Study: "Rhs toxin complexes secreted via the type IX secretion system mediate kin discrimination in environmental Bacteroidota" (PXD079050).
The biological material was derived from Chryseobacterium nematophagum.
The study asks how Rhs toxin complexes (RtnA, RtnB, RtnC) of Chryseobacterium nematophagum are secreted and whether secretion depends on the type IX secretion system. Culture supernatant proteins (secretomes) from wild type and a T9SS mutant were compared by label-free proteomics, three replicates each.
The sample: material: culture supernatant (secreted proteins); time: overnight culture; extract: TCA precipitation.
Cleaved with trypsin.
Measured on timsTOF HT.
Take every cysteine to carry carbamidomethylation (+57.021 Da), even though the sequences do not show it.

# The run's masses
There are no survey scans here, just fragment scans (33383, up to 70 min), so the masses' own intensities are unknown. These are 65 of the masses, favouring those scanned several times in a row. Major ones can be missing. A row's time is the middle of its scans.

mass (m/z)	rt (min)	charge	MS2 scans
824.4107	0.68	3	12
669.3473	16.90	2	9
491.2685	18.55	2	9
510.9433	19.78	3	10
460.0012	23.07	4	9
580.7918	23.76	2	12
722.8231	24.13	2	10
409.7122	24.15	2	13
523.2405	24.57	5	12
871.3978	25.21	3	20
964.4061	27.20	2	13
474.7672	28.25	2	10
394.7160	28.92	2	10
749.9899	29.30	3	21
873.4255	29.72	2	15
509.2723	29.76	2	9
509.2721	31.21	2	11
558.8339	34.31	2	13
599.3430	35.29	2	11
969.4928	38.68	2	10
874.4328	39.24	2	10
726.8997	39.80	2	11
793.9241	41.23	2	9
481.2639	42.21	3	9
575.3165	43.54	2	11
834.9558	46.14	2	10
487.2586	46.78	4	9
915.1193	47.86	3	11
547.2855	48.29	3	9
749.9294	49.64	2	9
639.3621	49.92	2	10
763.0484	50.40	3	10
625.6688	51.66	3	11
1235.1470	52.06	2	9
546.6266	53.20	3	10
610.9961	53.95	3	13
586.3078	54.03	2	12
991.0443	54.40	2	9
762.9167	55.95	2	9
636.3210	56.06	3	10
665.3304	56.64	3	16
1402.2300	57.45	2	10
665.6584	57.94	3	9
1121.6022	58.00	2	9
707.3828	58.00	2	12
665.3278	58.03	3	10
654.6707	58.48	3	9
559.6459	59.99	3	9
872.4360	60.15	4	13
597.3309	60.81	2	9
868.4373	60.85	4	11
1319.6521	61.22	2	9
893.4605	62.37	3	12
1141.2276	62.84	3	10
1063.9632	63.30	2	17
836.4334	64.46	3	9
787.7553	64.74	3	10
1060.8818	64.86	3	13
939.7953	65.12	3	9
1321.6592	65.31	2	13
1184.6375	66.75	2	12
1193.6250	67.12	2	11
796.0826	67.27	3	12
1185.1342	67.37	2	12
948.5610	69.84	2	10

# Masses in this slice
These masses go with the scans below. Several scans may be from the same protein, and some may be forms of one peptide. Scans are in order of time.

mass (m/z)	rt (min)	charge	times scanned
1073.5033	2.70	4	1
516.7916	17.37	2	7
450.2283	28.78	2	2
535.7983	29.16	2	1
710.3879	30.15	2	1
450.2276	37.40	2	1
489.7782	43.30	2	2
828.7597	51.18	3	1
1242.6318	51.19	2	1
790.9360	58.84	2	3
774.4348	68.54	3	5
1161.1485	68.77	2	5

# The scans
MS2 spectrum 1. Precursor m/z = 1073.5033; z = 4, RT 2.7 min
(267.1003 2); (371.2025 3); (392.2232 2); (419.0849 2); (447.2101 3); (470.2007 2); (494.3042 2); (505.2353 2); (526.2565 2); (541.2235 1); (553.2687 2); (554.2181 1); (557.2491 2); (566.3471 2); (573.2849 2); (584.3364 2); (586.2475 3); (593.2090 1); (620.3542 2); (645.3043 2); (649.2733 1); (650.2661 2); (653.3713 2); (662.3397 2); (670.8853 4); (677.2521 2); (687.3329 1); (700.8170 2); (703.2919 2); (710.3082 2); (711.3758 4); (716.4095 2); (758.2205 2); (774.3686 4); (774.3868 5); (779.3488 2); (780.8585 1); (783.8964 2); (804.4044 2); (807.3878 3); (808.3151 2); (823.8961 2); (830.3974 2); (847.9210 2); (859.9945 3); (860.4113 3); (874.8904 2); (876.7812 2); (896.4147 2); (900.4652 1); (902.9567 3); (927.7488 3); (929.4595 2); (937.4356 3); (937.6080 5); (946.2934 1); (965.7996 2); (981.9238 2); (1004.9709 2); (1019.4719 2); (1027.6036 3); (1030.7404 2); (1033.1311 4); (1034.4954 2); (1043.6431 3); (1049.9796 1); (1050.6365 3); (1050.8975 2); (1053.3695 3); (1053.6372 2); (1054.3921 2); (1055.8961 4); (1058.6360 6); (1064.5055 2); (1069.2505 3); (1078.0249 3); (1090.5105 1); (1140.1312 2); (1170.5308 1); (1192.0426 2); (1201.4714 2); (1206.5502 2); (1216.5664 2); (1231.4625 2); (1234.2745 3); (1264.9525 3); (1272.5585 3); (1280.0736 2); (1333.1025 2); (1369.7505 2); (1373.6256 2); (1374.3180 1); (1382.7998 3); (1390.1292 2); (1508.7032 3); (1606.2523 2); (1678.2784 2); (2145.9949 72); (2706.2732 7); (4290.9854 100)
Interpreted peaks: 371.2025 = y3; 687.3329 = y6; 774.3686 = y7; 937.4356 = y8; 2706.2732 = y22; 1333.1025 = b22^2+; 1390.1292 = b23^2+; 649.2733 = b6-NH3; 1069.2505 = prec-NH3^4+; 2145.9949 = prec^2+; 4290.9854 = prec
Sequence: GNPSFYFEDKDTAIFEFELERENLLSDFYSNTTSHK
Probability correct: 60%
Next best: none of these - 40%
From: GAPS4b N-terminal domain-containing protein (D1632_05485, A0A3M7LEF3), if the peptide is right

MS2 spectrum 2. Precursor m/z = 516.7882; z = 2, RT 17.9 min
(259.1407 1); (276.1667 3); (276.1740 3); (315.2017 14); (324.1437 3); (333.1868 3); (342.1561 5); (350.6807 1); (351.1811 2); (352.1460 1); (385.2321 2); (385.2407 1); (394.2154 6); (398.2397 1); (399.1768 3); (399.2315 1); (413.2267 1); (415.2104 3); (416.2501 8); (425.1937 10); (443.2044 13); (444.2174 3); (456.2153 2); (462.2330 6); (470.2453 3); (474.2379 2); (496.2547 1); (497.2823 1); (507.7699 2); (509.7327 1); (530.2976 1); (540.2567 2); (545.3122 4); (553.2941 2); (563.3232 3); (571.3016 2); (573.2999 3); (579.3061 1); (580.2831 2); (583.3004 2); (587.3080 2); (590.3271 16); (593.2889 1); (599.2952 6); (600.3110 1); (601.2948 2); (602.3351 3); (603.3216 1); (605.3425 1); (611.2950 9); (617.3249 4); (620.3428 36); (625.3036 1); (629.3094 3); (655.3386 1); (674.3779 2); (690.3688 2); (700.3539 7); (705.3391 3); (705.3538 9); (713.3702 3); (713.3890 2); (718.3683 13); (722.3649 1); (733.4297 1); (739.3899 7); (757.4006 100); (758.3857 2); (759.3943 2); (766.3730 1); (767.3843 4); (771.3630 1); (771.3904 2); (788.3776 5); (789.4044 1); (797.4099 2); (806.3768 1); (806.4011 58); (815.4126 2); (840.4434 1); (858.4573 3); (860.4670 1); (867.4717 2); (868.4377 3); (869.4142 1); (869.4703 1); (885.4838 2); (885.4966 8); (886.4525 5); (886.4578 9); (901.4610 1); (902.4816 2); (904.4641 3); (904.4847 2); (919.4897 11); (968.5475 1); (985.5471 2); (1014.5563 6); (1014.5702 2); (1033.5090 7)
Interpreted peaks: 315.2017 = y3; 416.2501 = y4; 563.3232 = y5; 620.3428 = y6; 757.4006 = y7; 885.4966 = y8; 276.1740 = b2; 413.2267 = b3; 470.2453 = b4; 617.3249 = b5; 718.3683 = b6; 815.4126 = b7; 886.4578 = b8; 398.2397 = y4-H2O; 399.2315 = y4-NH3; 545.3122 = y5-H2O; 602.3351 = y6-H2O; 603.3216 = y6-NH3; 739.3899 = y7-H2O; 867.4717 = y8-H2O; 259.1407 = b2-NH3; 700.3539 = b6-H2O; 350.6807 = b6-H2O^2+; 797.4099 = b7-H2O; 868.4377 = b8-H2O; 869.4142 = b8-NH3; 385.2321 = a3; 690.3688 = a6; 507.7699 = prec-H2O^2+; 342.1561 = int. HGF; 443.2044 = int. HGFT
Sequence: FKHGFTPAK
Probability correct: 99%
From: Uncharacterized protein (D1632_11750, A0A3M7L6T1)
Likely interfering peptide: IITDKETGR [z=2] - 333.1868 = y3; 462.2330 = y4; 590.3271 = y5; 705.3538 = y6; 806.4011 = y7; 858.4573 = b8; 919.4897 = y8

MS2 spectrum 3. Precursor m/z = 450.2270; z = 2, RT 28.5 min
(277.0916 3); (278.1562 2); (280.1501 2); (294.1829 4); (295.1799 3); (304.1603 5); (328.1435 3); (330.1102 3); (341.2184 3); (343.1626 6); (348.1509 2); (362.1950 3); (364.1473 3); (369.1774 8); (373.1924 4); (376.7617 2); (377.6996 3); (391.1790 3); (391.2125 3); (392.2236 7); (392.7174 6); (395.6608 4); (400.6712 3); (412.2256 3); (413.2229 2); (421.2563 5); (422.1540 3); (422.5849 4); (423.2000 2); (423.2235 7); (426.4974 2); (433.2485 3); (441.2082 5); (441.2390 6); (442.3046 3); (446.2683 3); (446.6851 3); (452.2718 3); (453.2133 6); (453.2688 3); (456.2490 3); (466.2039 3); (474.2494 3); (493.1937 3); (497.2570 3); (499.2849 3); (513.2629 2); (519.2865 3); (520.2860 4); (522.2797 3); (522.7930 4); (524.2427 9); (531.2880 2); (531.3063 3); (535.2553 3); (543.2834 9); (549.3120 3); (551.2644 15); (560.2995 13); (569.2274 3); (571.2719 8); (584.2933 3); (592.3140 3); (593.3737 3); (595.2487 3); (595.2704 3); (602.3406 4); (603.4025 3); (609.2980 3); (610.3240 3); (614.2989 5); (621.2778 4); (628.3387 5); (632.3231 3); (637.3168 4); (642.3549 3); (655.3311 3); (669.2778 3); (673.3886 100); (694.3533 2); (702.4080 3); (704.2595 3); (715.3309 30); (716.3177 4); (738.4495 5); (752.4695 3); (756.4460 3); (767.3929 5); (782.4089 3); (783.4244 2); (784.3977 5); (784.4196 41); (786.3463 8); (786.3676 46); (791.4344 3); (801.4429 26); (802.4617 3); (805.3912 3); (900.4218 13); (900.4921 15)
Interpreted peaks: 294.1829 = y2; 423.2235 = y3; 715.3309 = y5; 786.3676 = y6
Sequence: IAYEEFK
Probability correct: 40%
Next best: none of these - 60%
From: Uncharacterized protein (D1632_11750, A0A3M7L6T1), if the peptide is right

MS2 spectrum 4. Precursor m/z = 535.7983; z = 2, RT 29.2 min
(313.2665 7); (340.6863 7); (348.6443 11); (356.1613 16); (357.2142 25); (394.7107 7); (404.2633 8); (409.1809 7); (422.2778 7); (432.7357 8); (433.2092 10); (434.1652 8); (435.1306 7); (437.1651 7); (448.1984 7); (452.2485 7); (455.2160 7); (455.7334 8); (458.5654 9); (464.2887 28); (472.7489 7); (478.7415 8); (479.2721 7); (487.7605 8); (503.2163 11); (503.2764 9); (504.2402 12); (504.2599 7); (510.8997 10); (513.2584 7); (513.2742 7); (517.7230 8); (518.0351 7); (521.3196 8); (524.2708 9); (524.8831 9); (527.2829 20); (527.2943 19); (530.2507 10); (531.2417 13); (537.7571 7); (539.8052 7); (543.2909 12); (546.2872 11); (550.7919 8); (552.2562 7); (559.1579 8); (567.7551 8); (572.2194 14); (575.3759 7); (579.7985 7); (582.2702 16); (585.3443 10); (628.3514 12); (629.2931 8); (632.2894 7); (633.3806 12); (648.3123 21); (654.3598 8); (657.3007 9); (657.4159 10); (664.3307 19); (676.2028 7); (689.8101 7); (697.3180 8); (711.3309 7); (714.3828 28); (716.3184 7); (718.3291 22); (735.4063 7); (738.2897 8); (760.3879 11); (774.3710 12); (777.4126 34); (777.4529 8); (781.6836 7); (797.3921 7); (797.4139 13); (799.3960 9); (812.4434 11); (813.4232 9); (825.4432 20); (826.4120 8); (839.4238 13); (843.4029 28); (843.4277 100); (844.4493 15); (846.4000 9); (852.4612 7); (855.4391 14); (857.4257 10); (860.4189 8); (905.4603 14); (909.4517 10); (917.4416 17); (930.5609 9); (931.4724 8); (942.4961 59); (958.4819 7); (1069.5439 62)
Interpreted peaks: 464.2887 = y4; 714.3828 = y6; 843.4277 = y7; 942.4961 = y8; 357.2142 = b3; 664.3307 = b6; 777.4126 = b7; 760.3879 = b7-NH3; 527.2829 = prec-NH3^2+; 437.1651 = int. ESYG
Sequence: KVESYGLFK
Probability correct: 99%
From: GAPS4b N-terminal domain-containing protein (D1632_05485, A0A3M7LEF3)

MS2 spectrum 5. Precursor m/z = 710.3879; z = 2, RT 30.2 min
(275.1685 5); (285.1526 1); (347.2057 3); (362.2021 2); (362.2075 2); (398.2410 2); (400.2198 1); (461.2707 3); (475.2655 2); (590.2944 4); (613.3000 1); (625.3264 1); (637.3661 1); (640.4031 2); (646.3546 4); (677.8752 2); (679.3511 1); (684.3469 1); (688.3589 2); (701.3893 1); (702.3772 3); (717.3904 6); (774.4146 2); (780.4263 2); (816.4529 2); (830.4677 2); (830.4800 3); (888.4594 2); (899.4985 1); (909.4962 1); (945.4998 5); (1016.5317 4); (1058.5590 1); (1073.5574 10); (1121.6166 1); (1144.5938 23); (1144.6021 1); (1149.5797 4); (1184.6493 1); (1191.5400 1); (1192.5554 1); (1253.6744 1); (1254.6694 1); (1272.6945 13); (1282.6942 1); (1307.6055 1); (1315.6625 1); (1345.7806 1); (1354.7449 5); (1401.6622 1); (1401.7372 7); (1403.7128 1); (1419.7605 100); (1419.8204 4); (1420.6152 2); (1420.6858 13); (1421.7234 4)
Interpreted peaks: 275.1685 = y3; 362.2021 = y4; 461.2707 = y5; 646.3546 = y7; 717.3904 = y8; 830.4677 = y9; 945.4998 = y10; 1016.5317 = y11; 1073.5574 = y12; 1144.5938 = y13; 1272.6945 = y14; 347.2057 = b3; 475.2655 = b5; 590.2944 = b6; 774.4146 = b8; 888.4594 = b9; 1058.5590 = b11; 1254.6694 = y14-H2O; 701.3893 = prec-H2O^2+; 1419.7605 = prec; 285.1526 = int. NAV
Sequence: FKAGADLANAVSGAK
Probability correct: 99%
From: HU family DNA-binding protein (D1631_06595, A0A3M7L9K9)

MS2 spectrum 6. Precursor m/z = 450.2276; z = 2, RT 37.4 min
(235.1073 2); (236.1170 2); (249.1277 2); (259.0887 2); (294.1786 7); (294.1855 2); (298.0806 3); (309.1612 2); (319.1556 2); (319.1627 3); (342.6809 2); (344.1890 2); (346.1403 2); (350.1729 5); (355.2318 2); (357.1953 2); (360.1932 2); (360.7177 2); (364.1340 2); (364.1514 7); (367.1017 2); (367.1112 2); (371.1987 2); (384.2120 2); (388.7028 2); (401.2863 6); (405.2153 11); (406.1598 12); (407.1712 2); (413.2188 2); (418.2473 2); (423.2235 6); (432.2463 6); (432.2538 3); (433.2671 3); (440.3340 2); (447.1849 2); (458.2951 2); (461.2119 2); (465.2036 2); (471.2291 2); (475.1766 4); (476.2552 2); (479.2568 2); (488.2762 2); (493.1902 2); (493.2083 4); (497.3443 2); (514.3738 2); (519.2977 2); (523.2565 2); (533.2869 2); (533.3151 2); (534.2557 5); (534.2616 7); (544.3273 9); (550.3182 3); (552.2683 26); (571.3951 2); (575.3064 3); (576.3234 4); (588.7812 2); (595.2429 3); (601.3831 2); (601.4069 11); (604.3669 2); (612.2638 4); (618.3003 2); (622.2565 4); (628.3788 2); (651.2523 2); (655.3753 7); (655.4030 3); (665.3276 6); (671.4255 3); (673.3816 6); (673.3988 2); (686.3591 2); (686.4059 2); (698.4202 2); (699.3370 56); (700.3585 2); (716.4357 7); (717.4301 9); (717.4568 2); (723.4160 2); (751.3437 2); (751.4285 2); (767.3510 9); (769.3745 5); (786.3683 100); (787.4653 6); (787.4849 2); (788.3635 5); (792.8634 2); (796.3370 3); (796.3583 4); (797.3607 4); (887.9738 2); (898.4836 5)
Interpreted peaks: 294.1786 = y2; 423.2235 = y3; 552.2683 = y4; 786.3683 = y6; 405.2153 = y3-H2O; 534.2557 = y4-H2O; 346.1403 = int. AYE-H2O; 364.1514 = int. AYE; 406.1598 = int. EEF; 493.1902 = int. AYEE
Sequence: IAYEEFK
Probability correct: 50%
Next best: none of these - 50%
From: Uncharacterized protein (D1632_11750, A0A3M7L6T1), if the peptide is right

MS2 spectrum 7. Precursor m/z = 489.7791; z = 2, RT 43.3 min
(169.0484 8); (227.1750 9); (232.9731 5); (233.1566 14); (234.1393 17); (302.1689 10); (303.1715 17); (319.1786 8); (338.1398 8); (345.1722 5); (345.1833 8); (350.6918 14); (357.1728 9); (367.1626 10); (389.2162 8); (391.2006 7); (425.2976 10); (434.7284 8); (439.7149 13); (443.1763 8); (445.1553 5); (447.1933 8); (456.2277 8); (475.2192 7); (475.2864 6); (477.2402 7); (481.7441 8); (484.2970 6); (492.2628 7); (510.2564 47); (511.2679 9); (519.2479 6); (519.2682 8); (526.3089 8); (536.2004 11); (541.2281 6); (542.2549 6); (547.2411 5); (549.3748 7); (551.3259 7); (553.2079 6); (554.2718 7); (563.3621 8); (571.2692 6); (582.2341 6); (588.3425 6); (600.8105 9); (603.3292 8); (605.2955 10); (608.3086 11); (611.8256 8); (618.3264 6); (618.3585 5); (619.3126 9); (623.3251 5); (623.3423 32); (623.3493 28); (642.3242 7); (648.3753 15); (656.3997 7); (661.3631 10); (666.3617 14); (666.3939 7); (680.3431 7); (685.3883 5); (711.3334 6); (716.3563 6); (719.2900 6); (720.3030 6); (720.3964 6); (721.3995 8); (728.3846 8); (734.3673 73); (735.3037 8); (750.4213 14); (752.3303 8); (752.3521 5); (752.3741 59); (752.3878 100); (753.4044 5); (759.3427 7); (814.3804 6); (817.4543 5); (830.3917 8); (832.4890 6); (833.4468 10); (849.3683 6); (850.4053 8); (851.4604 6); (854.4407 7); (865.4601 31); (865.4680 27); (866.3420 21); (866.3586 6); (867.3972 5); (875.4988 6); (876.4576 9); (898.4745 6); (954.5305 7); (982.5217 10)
Interpreted peaks: 510.2564 = y4; 623.3423 = y5; 752.3878 = y6; 865.4680 = y7; 227.1750 = b2; 345.1722 = y3-H2O; 303.1715 = y5-H2O^2+; 734.3673 = y6-H2O; 519.2479 = int. EIFE
Sequence: LLEIFESK
Probability correct: 95%
From: GAPS4b N-terminal domain-containing protein (D1632_05485, A0A3M7LEF3)

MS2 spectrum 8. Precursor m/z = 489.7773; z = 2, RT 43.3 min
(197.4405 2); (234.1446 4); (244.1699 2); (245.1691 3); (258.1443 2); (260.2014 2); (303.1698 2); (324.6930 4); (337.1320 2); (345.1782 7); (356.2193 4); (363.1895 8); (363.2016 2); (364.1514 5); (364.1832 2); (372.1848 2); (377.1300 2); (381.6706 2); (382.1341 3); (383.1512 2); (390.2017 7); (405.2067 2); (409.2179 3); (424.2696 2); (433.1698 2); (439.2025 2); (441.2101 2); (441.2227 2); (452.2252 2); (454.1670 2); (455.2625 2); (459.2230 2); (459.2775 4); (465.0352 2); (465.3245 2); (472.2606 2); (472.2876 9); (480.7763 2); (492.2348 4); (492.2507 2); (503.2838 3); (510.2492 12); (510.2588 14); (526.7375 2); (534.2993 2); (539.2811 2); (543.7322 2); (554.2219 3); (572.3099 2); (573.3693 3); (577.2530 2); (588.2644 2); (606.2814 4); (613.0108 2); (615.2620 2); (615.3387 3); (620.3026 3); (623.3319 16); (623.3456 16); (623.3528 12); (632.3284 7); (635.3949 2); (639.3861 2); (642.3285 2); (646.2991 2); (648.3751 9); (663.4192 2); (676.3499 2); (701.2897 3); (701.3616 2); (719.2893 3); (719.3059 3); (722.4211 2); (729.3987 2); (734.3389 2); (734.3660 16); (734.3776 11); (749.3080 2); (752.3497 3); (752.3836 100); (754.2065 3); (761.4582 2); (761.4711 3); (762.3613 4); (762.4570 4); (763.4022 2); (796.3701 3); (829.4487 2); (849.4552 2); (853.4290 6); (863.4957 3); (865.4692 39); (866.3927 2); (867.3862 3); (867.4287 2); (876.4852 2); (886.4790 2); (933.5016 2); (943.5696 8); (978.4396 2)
The same precursor as scan 7 and at about the same time. The peaks in common include scan 7's y4, y5, y6 and y7.
Interpreted peaks: 234.1446 = y2; 363.1895 = y3; 510.2588 = y4; 623.3456 = y5; 752.3836 = y6; 865.4692 = y7; 356.2193 = b3; 345.1782 = y3-H2O; 492.2507 = y4-H2O; 303.1698 = y5-H2O^2+; 734.3776 = y6-H2O; 480.7763 = prec-H2O^2+; 364.1514 = int. FES; 390.2017 = int. EIF
Sequence: LLEIFESK
Probability correct: 99%
From: GAPS4b N-terminal domain-containing protein (D1632_05485, A0A3M7LEF3)

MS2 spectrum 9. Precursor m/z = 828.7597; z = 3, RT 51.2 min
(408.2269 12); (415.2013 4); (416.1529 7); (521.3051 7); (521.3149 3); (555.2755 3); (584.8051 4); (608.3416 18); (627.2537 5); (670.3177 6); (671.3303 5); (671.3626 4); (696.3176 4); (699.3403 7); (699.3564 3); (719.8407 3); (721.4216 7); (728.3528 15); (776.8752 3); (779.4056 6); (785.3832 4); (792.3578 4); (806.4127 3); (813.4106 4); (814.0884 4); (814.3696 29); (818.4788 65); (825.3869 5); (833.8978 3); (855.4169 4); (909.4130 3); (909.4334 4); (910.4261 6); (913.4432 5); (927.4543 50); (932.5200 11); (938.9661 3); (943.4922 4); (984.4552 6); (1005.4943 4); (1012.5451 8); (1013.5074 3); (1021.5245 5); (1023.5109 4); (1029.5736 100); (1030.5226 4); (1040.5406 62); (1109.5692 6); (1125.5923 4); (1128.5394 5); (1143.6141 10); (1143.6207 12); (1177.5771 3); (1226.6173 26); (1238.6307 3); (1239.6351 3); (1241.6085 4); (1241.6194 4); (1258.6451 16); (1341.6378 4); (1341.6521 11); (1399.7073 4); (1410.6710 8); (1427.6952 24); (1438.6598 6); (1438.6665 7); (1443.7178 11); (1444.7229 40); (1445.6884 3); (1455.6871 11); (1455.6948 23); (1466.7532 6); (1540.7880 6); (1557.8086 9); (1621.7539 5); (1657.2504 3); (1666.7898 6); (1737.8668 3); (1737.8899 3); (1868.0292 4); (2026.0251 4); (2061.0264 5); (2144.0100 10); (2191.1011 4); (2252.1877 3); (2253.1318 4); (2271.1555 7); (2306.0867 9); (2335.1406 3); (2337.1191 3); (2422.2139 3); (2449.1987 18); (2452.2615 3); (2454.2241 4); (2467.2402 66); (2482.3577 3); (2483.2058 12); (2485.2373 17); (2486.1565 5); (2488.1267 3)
Interpreted peaks: 408.2269 = y3; 521.3051 = y4; 608.3416 = y5; 721.4216 = y6; 818.4788 = y7; 932.5200 = y8; 1029.5736 = y9; 1143.6141 = y10; 1258.6451 = y11; 1444.7229 = y12; 1557.8086 = y13; 779.4056 = y13^2+; 2271.1555 = y19; 699.3403 = b6; 814.3696 = b7; 927.4543 = b8; 1040.5406 = b9; 1226.6173 = b10; 1341.6378 = b11; 671.3303 = b11^2+; 1455.6871 = b12; 728.3528 = b12^2+; 776.8752 = b13^2+; 1666.7898 = b14; 833.8978 = b14^2+; 938.9661 = b16^2+; 2191.1011 = b19; 1012.5451 = y9-NH3; 1241.6194 = y11-NH3; 1427.6952 = y12-NH3; 1540.7880 = y13-NH3; 2253.1318 = y19-H2O; 909.4334 = b8-H2O; 910.4261 = b8-NH3; 1023.5109 = b9-NH3; 1438.6598 = b12-NH3; 719.8407 = b12-NH3^2+; 825.3869 = b14-NH3^2+; 415.2013 = int. IWD
Sequence: NVKNDQDLIWDNPNPISLNFK
Probability correct: 99%
From: Uncharacterized protein (D1632_11750, A0A3M7L6T1)

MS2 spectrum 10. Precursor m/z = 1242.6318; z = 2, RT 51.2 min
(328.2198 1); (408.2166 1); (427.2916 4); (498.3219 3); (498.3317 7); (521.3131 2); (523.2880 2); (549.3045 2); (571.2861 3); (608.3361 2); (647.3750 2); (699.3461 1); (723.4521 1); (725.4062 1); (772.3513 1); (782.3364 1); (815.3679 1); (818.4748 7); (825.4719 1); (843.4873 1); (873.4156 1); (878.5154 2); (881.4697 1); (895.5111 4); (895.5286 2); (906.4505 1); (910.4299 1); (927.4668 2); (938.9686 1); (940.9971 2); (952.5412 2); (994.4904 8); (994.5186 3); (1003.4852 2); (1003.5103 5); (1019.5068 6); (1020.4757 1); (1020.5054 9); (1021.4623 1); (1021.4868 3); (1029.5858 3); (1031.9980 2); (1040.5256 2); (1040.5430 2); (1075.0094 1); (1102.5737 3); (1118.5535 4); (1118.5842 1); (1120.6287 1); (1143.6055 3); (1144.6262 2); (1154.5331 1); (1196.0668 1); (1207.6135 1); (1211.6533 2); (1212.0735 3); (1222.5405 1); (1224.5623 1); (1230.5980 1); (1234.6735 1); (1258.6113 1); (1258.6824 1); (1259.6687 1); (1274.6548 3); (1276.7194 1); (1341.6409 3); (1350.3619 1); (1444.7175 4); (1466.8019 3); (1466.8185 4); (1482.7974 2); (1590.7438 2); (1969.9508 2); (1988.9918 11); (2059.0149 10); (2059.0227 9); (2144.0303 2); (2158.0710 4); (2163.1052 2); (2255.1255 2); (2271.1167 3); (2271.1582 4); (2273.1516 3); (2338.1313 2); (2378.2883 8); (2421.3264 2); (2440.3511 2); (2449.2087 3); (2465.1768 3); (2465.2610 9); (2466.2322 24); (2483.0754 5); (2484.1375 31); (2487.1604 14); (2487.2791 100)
Same neutral mass as scan 9, in a different charge state and at about the same time. The peaks in common include scan 9's y3, y4, y5, y7, y9, y10, y12 and y19.
Interpreted peaks: 408.2166 = y3; 521.3131 = y4; 608.3361 = y5; 818.4748 = y7; 1029.5858 = y9; 1143.6055 = y10; 1444.7175 = y12; 2271.1582 = y19; 571.2861 = b5; 699.3461 = b6; 927.4668 = b8; 1040.5430 = b9; 1341.6409 = b11; 938.9686 = b16^2+; 2338.1313 = b20; 910.4299 = b8-NH3; 873.4156 = b15-H2O^2+; 2059.0227 = b18-H2O
Sequence: NVKNDQDLIWDNPNPISLNFK
Probability correct: 90%
From: Uncharacterized protein (D1632_11750, A0A3M7L6T1)
Likely interfering peptide: TLIVAPQTAGCVGVVPM[Oxidation]QCLQVK [z=2] - 427.2916 = b4; 498.3317 = b5; 895.5286 = b9; 1019.5068 = y8; 1211.6533 = b12; 1466.8185 = b15

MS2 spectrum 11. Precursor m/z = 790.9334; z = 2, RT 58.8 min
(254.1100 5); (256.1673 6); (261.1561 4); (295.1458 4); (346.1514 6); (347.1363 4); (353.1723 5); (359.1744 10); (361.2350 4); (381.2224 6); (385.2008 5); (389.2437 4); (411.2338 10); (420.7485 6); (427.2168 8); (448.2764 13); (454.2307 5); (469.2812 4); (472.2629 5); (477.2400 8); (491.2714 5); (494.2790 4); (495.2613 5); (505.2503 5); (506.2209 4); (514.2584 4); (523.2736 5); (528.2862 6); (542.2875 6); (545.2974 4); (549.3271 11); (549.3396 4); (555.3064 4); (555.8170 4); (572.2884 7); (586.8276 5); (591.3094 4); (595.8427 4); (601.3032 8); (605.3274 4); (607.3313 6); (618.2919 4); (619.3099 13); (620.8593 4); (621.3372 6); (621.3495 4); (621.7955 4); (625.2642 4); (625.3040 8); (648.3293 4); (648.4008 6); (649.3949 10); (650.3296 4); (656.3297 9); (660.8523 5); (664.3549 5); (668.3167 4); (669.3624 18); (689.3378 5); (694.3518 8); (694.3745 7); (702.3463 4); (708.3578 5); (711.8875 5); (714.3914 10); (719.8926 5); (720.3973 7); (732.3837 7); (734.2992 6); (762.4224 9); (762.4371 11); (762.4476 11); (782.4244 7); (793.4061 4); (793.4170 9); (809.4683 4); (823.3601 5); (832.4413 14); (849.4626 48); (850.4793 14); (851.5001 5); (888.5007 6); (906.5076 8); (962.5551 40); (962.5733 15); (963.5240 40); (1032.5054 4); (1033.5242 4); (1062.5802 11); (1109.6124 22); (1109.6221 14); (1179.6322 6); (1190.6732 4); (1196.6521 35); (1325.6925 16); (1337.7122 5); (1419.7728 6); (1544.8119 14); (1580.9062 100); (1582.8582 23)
Interpreted peaks: 448.2764 = y4; 549.3271 = y5; 648.4008 = y6; 762.4371 = y7; 849.4626 = y8; 962.5551 = y9; 1109.6221 = y10; 555.3064 = y10^2+; 1196.6521 = y11; 1325.6925 = y12; 719.8926 = y13^2+; 256.1673 = b3; 385.2008 = b4; 619.3099 = b6; 732.3837 = b7; 832.4413 = y8-NH3; 1179.6322 = y11-NH3; 454.2307 = b5-H2O; 601.3032 = b6-H2O; 714.3914 = b7-H2O; 591.3094 = a6; 782.4244 = prec-NH3^2+; 720.3973 = y13^2+ 13C
Sequence: AALESFISNVTSTLK
Probability correct: 99%
From: HU family DNA-binding protein (D1631_06595, A0A3M7L9K9)

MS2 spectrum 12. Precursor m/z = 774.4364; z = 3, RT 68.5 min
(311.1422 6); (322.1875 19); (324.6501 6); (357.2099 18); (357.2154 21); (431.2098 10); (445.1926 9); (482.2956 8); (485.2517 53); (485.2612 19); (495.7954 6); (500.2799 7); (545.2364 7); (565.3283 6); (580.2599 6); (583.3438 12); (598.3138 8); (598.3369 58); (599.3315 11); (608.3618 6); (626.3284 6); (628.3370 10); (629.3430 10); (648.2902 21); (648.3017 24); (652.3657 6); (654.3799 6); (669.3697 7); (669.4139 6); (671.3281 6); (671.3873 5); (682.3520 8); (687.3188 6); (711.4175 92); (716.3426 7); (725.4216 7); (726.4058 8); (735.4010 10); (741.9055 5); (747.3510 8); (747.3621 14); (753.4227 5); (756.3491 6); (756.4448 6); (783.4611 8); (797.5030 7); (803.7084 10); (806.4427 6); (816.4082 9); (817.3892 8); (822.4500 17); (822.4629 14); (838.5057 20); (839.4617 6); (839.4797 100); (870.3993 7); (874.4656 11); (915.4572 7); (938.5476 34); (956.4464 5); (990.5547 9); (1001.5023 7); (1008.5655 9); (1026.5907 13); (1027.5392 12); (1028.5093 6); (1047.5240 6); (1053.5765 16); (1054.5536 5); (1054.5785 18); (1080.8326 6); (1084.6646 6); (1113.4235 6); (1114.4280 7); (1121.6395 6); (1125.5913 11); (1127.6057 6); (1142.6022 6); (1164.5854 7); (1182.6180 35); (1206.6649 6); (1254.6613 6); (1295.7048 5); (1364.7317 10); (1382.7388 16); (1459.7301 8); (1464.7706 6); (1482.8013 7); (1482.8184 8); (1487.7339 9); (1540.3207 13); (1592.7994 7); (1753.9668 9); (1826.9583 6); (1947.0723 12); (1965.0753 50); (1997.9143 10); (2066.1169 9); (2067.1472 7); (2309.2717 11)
Interpreted peaks: 322.1875 = y2; 485.2517 = y3; 598.3369 = y4; 711.4175 = y5; 839.4797 = y6; 938.5476 = y7; 1053.5765 = y8; 1182.6180 = y9; 1295.7048 = y10; 1382.7388 = y11; 1965.0753 = y17; 2066.1169 = y18; 357.2154 = b4; 725.4216 = b8; 838.5057 = b9; 1026.5907 = b11; 1482.8013 = b15; 822.4500 = y6-NH3; 1364.7317 = y11-H2O; 1947.0723 = y17-H2O; 311.1422 = int. YF; 445.1926 = int. SLED; 482.2956 = int. PITGL; 583.3438 = int. PITGLT; 1054.5785 = y8 13C
Sequence: ALATPITGLTSLEDVQILYFR
Probability correct: 99%
From: Uncharacterized protein (D1632_11750, A0A3M7L6T1)

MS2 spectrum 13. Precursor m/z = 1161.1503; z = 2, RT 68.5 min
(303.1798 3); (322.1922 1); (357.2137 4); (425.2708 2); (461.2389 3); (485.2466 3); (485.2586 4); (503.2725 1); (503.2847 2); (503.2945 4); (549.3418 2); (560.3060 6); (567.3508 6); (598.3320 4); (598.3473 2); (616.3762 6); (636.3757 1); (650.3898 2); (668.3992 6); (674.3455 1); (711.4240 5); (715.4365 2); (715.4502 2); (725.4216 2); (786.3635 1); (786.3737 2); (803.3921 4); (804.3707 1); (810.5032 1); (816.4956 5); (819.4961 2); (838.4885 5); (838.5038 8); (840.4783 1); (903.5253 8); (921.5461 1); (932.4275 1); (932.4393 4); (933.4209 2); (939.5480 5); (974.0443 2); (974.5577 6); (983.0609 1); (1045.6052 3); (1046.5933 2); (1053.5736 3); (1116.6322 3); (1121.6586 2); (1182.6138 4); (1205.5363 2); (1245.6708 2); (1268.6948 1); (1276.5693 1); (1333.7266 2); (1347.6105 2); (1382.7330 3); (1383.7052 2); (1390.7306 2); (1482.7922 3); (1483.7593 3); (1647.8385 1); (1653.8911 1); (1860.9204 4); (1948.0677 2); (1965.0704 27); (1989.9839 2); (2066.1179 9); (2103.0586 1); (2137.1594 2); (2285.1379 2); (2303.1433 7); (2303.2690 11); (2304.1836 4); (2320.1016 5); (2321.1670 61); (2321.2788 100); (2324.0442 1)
The same neutral mass as scan 12, at another charge and at about the same time. The peaks in common include that scan's y3, y4, y5, y8, y9, y11, y17 and y18.
Interpreted peaks: 322.1922 = y2; 485.2466 = y3; 598.3320 = y4; 711.4240 = y5; 1053.5736 = y8; 1182.6138 = y9; 1382.7330 = y11; 1483.7593 = y12; 1653.8911 = y14; 1965.0704 = y17; 2066.1179 = y18; 2137.1594 = y19; 357.2137 = b4; 567.3508 = b6; 668.3992 = b7; 725.4216 = b8; 838.5038 = b9; 939.5480 = b10; 1268.6948 = b13; 1482.7922 = b15; 1948.0677 = y17-NH3; 974.0443 = y17-H2O^2+; 1116.6322 = y20-H2O^2+; 549.3418 = b6-H2O; 650.3898 = b7-H2O; 921.5461 = b10-H2O; 1121.6586 = b12-H2O; 810.5032 = a9; 2321.2788 = prec
Sequence: ALATPITGLTSLEDVQILYFR
Probability correct: 99%
From: Uncharacterized protein (D1632_11750, A0A3M7L6T1)

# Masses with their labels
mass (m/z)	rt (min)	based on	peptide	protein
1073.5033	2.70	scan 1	GNPSFYFEDKDTAIFEFELERENLLSDFYSNTTSHK (uncertain)	GAPS4b N-terminal domain-containing protein (A0A3M7LEF3), if the peptide is right
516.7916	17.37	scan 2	FKHGFTPAK	Uncharacterized protein (A0A3M7L6T1)
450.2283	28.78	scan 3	IAYEEFK (only a guess)	Uncharacterized protein (A0A3M7L6T1), if the peptide is right
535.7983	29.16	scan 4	KVESYGLFK	GAPS4b N-terminal domain-containing protein (A0A3M7LEF3)
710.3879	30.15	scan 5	FKAGADLANAVSGAK	HU family DNA-binding protein (A0A3M7L9K9)
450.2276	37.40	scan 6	IAYEEFK (uncertain)	Uncharacterized protein (A0A3M7L6T1), if the peptide is right
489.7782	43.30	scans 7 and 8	LLEIFESK	GAPS4b N-terminal domain-containing protein (A0A3M7LEF3)
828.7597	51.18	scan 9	NVKNDQDLIWDNPNPISLNFK	Uncharacterized protein (A0A3M7L6T1)
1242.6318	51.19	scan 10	NVKNDQDLIWDNPNPISLNFK	Uncharacterized protein (A0A3M7L6T1)
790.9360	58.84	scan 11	AALESFISNVTSTLK	HU family DNA-binding protein (A0A3M7L9K9)
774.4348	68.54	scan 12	ALATPITGLTSLEDVQILYFR	Uncharacterized protein (A0A3M7L6T1)
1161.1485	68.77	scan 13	ALATPITGLTSLEDVQILYFR	Uncharacterized protein (A0A3M7L6T1)

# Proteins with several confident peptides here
- Scans 2, 9, 10, 12 and 13: 3 peptides of Uncharacterized protein (D1632_11750, A0A3M7L6T1). These scans cover residues 15-35, 41-61 and 74-82 of its 250 residues. Scans 3 and 6 may belong here too.
- Scans 4, 7 and 8: 2 peptides of GAPS4b N-terminal domain-containing protein (D1632_05485, A0A3M7LEF3). These scans cover residues 350-366 of its 368 residues. Scan 1 may belong here too.
- Scans 5 and 11: 2 peptides of HU family DNA-binding protein (D1631_06595, A0A3M7L9K9). These scans cover residues 23-37 and 80-94 of its 96 residues.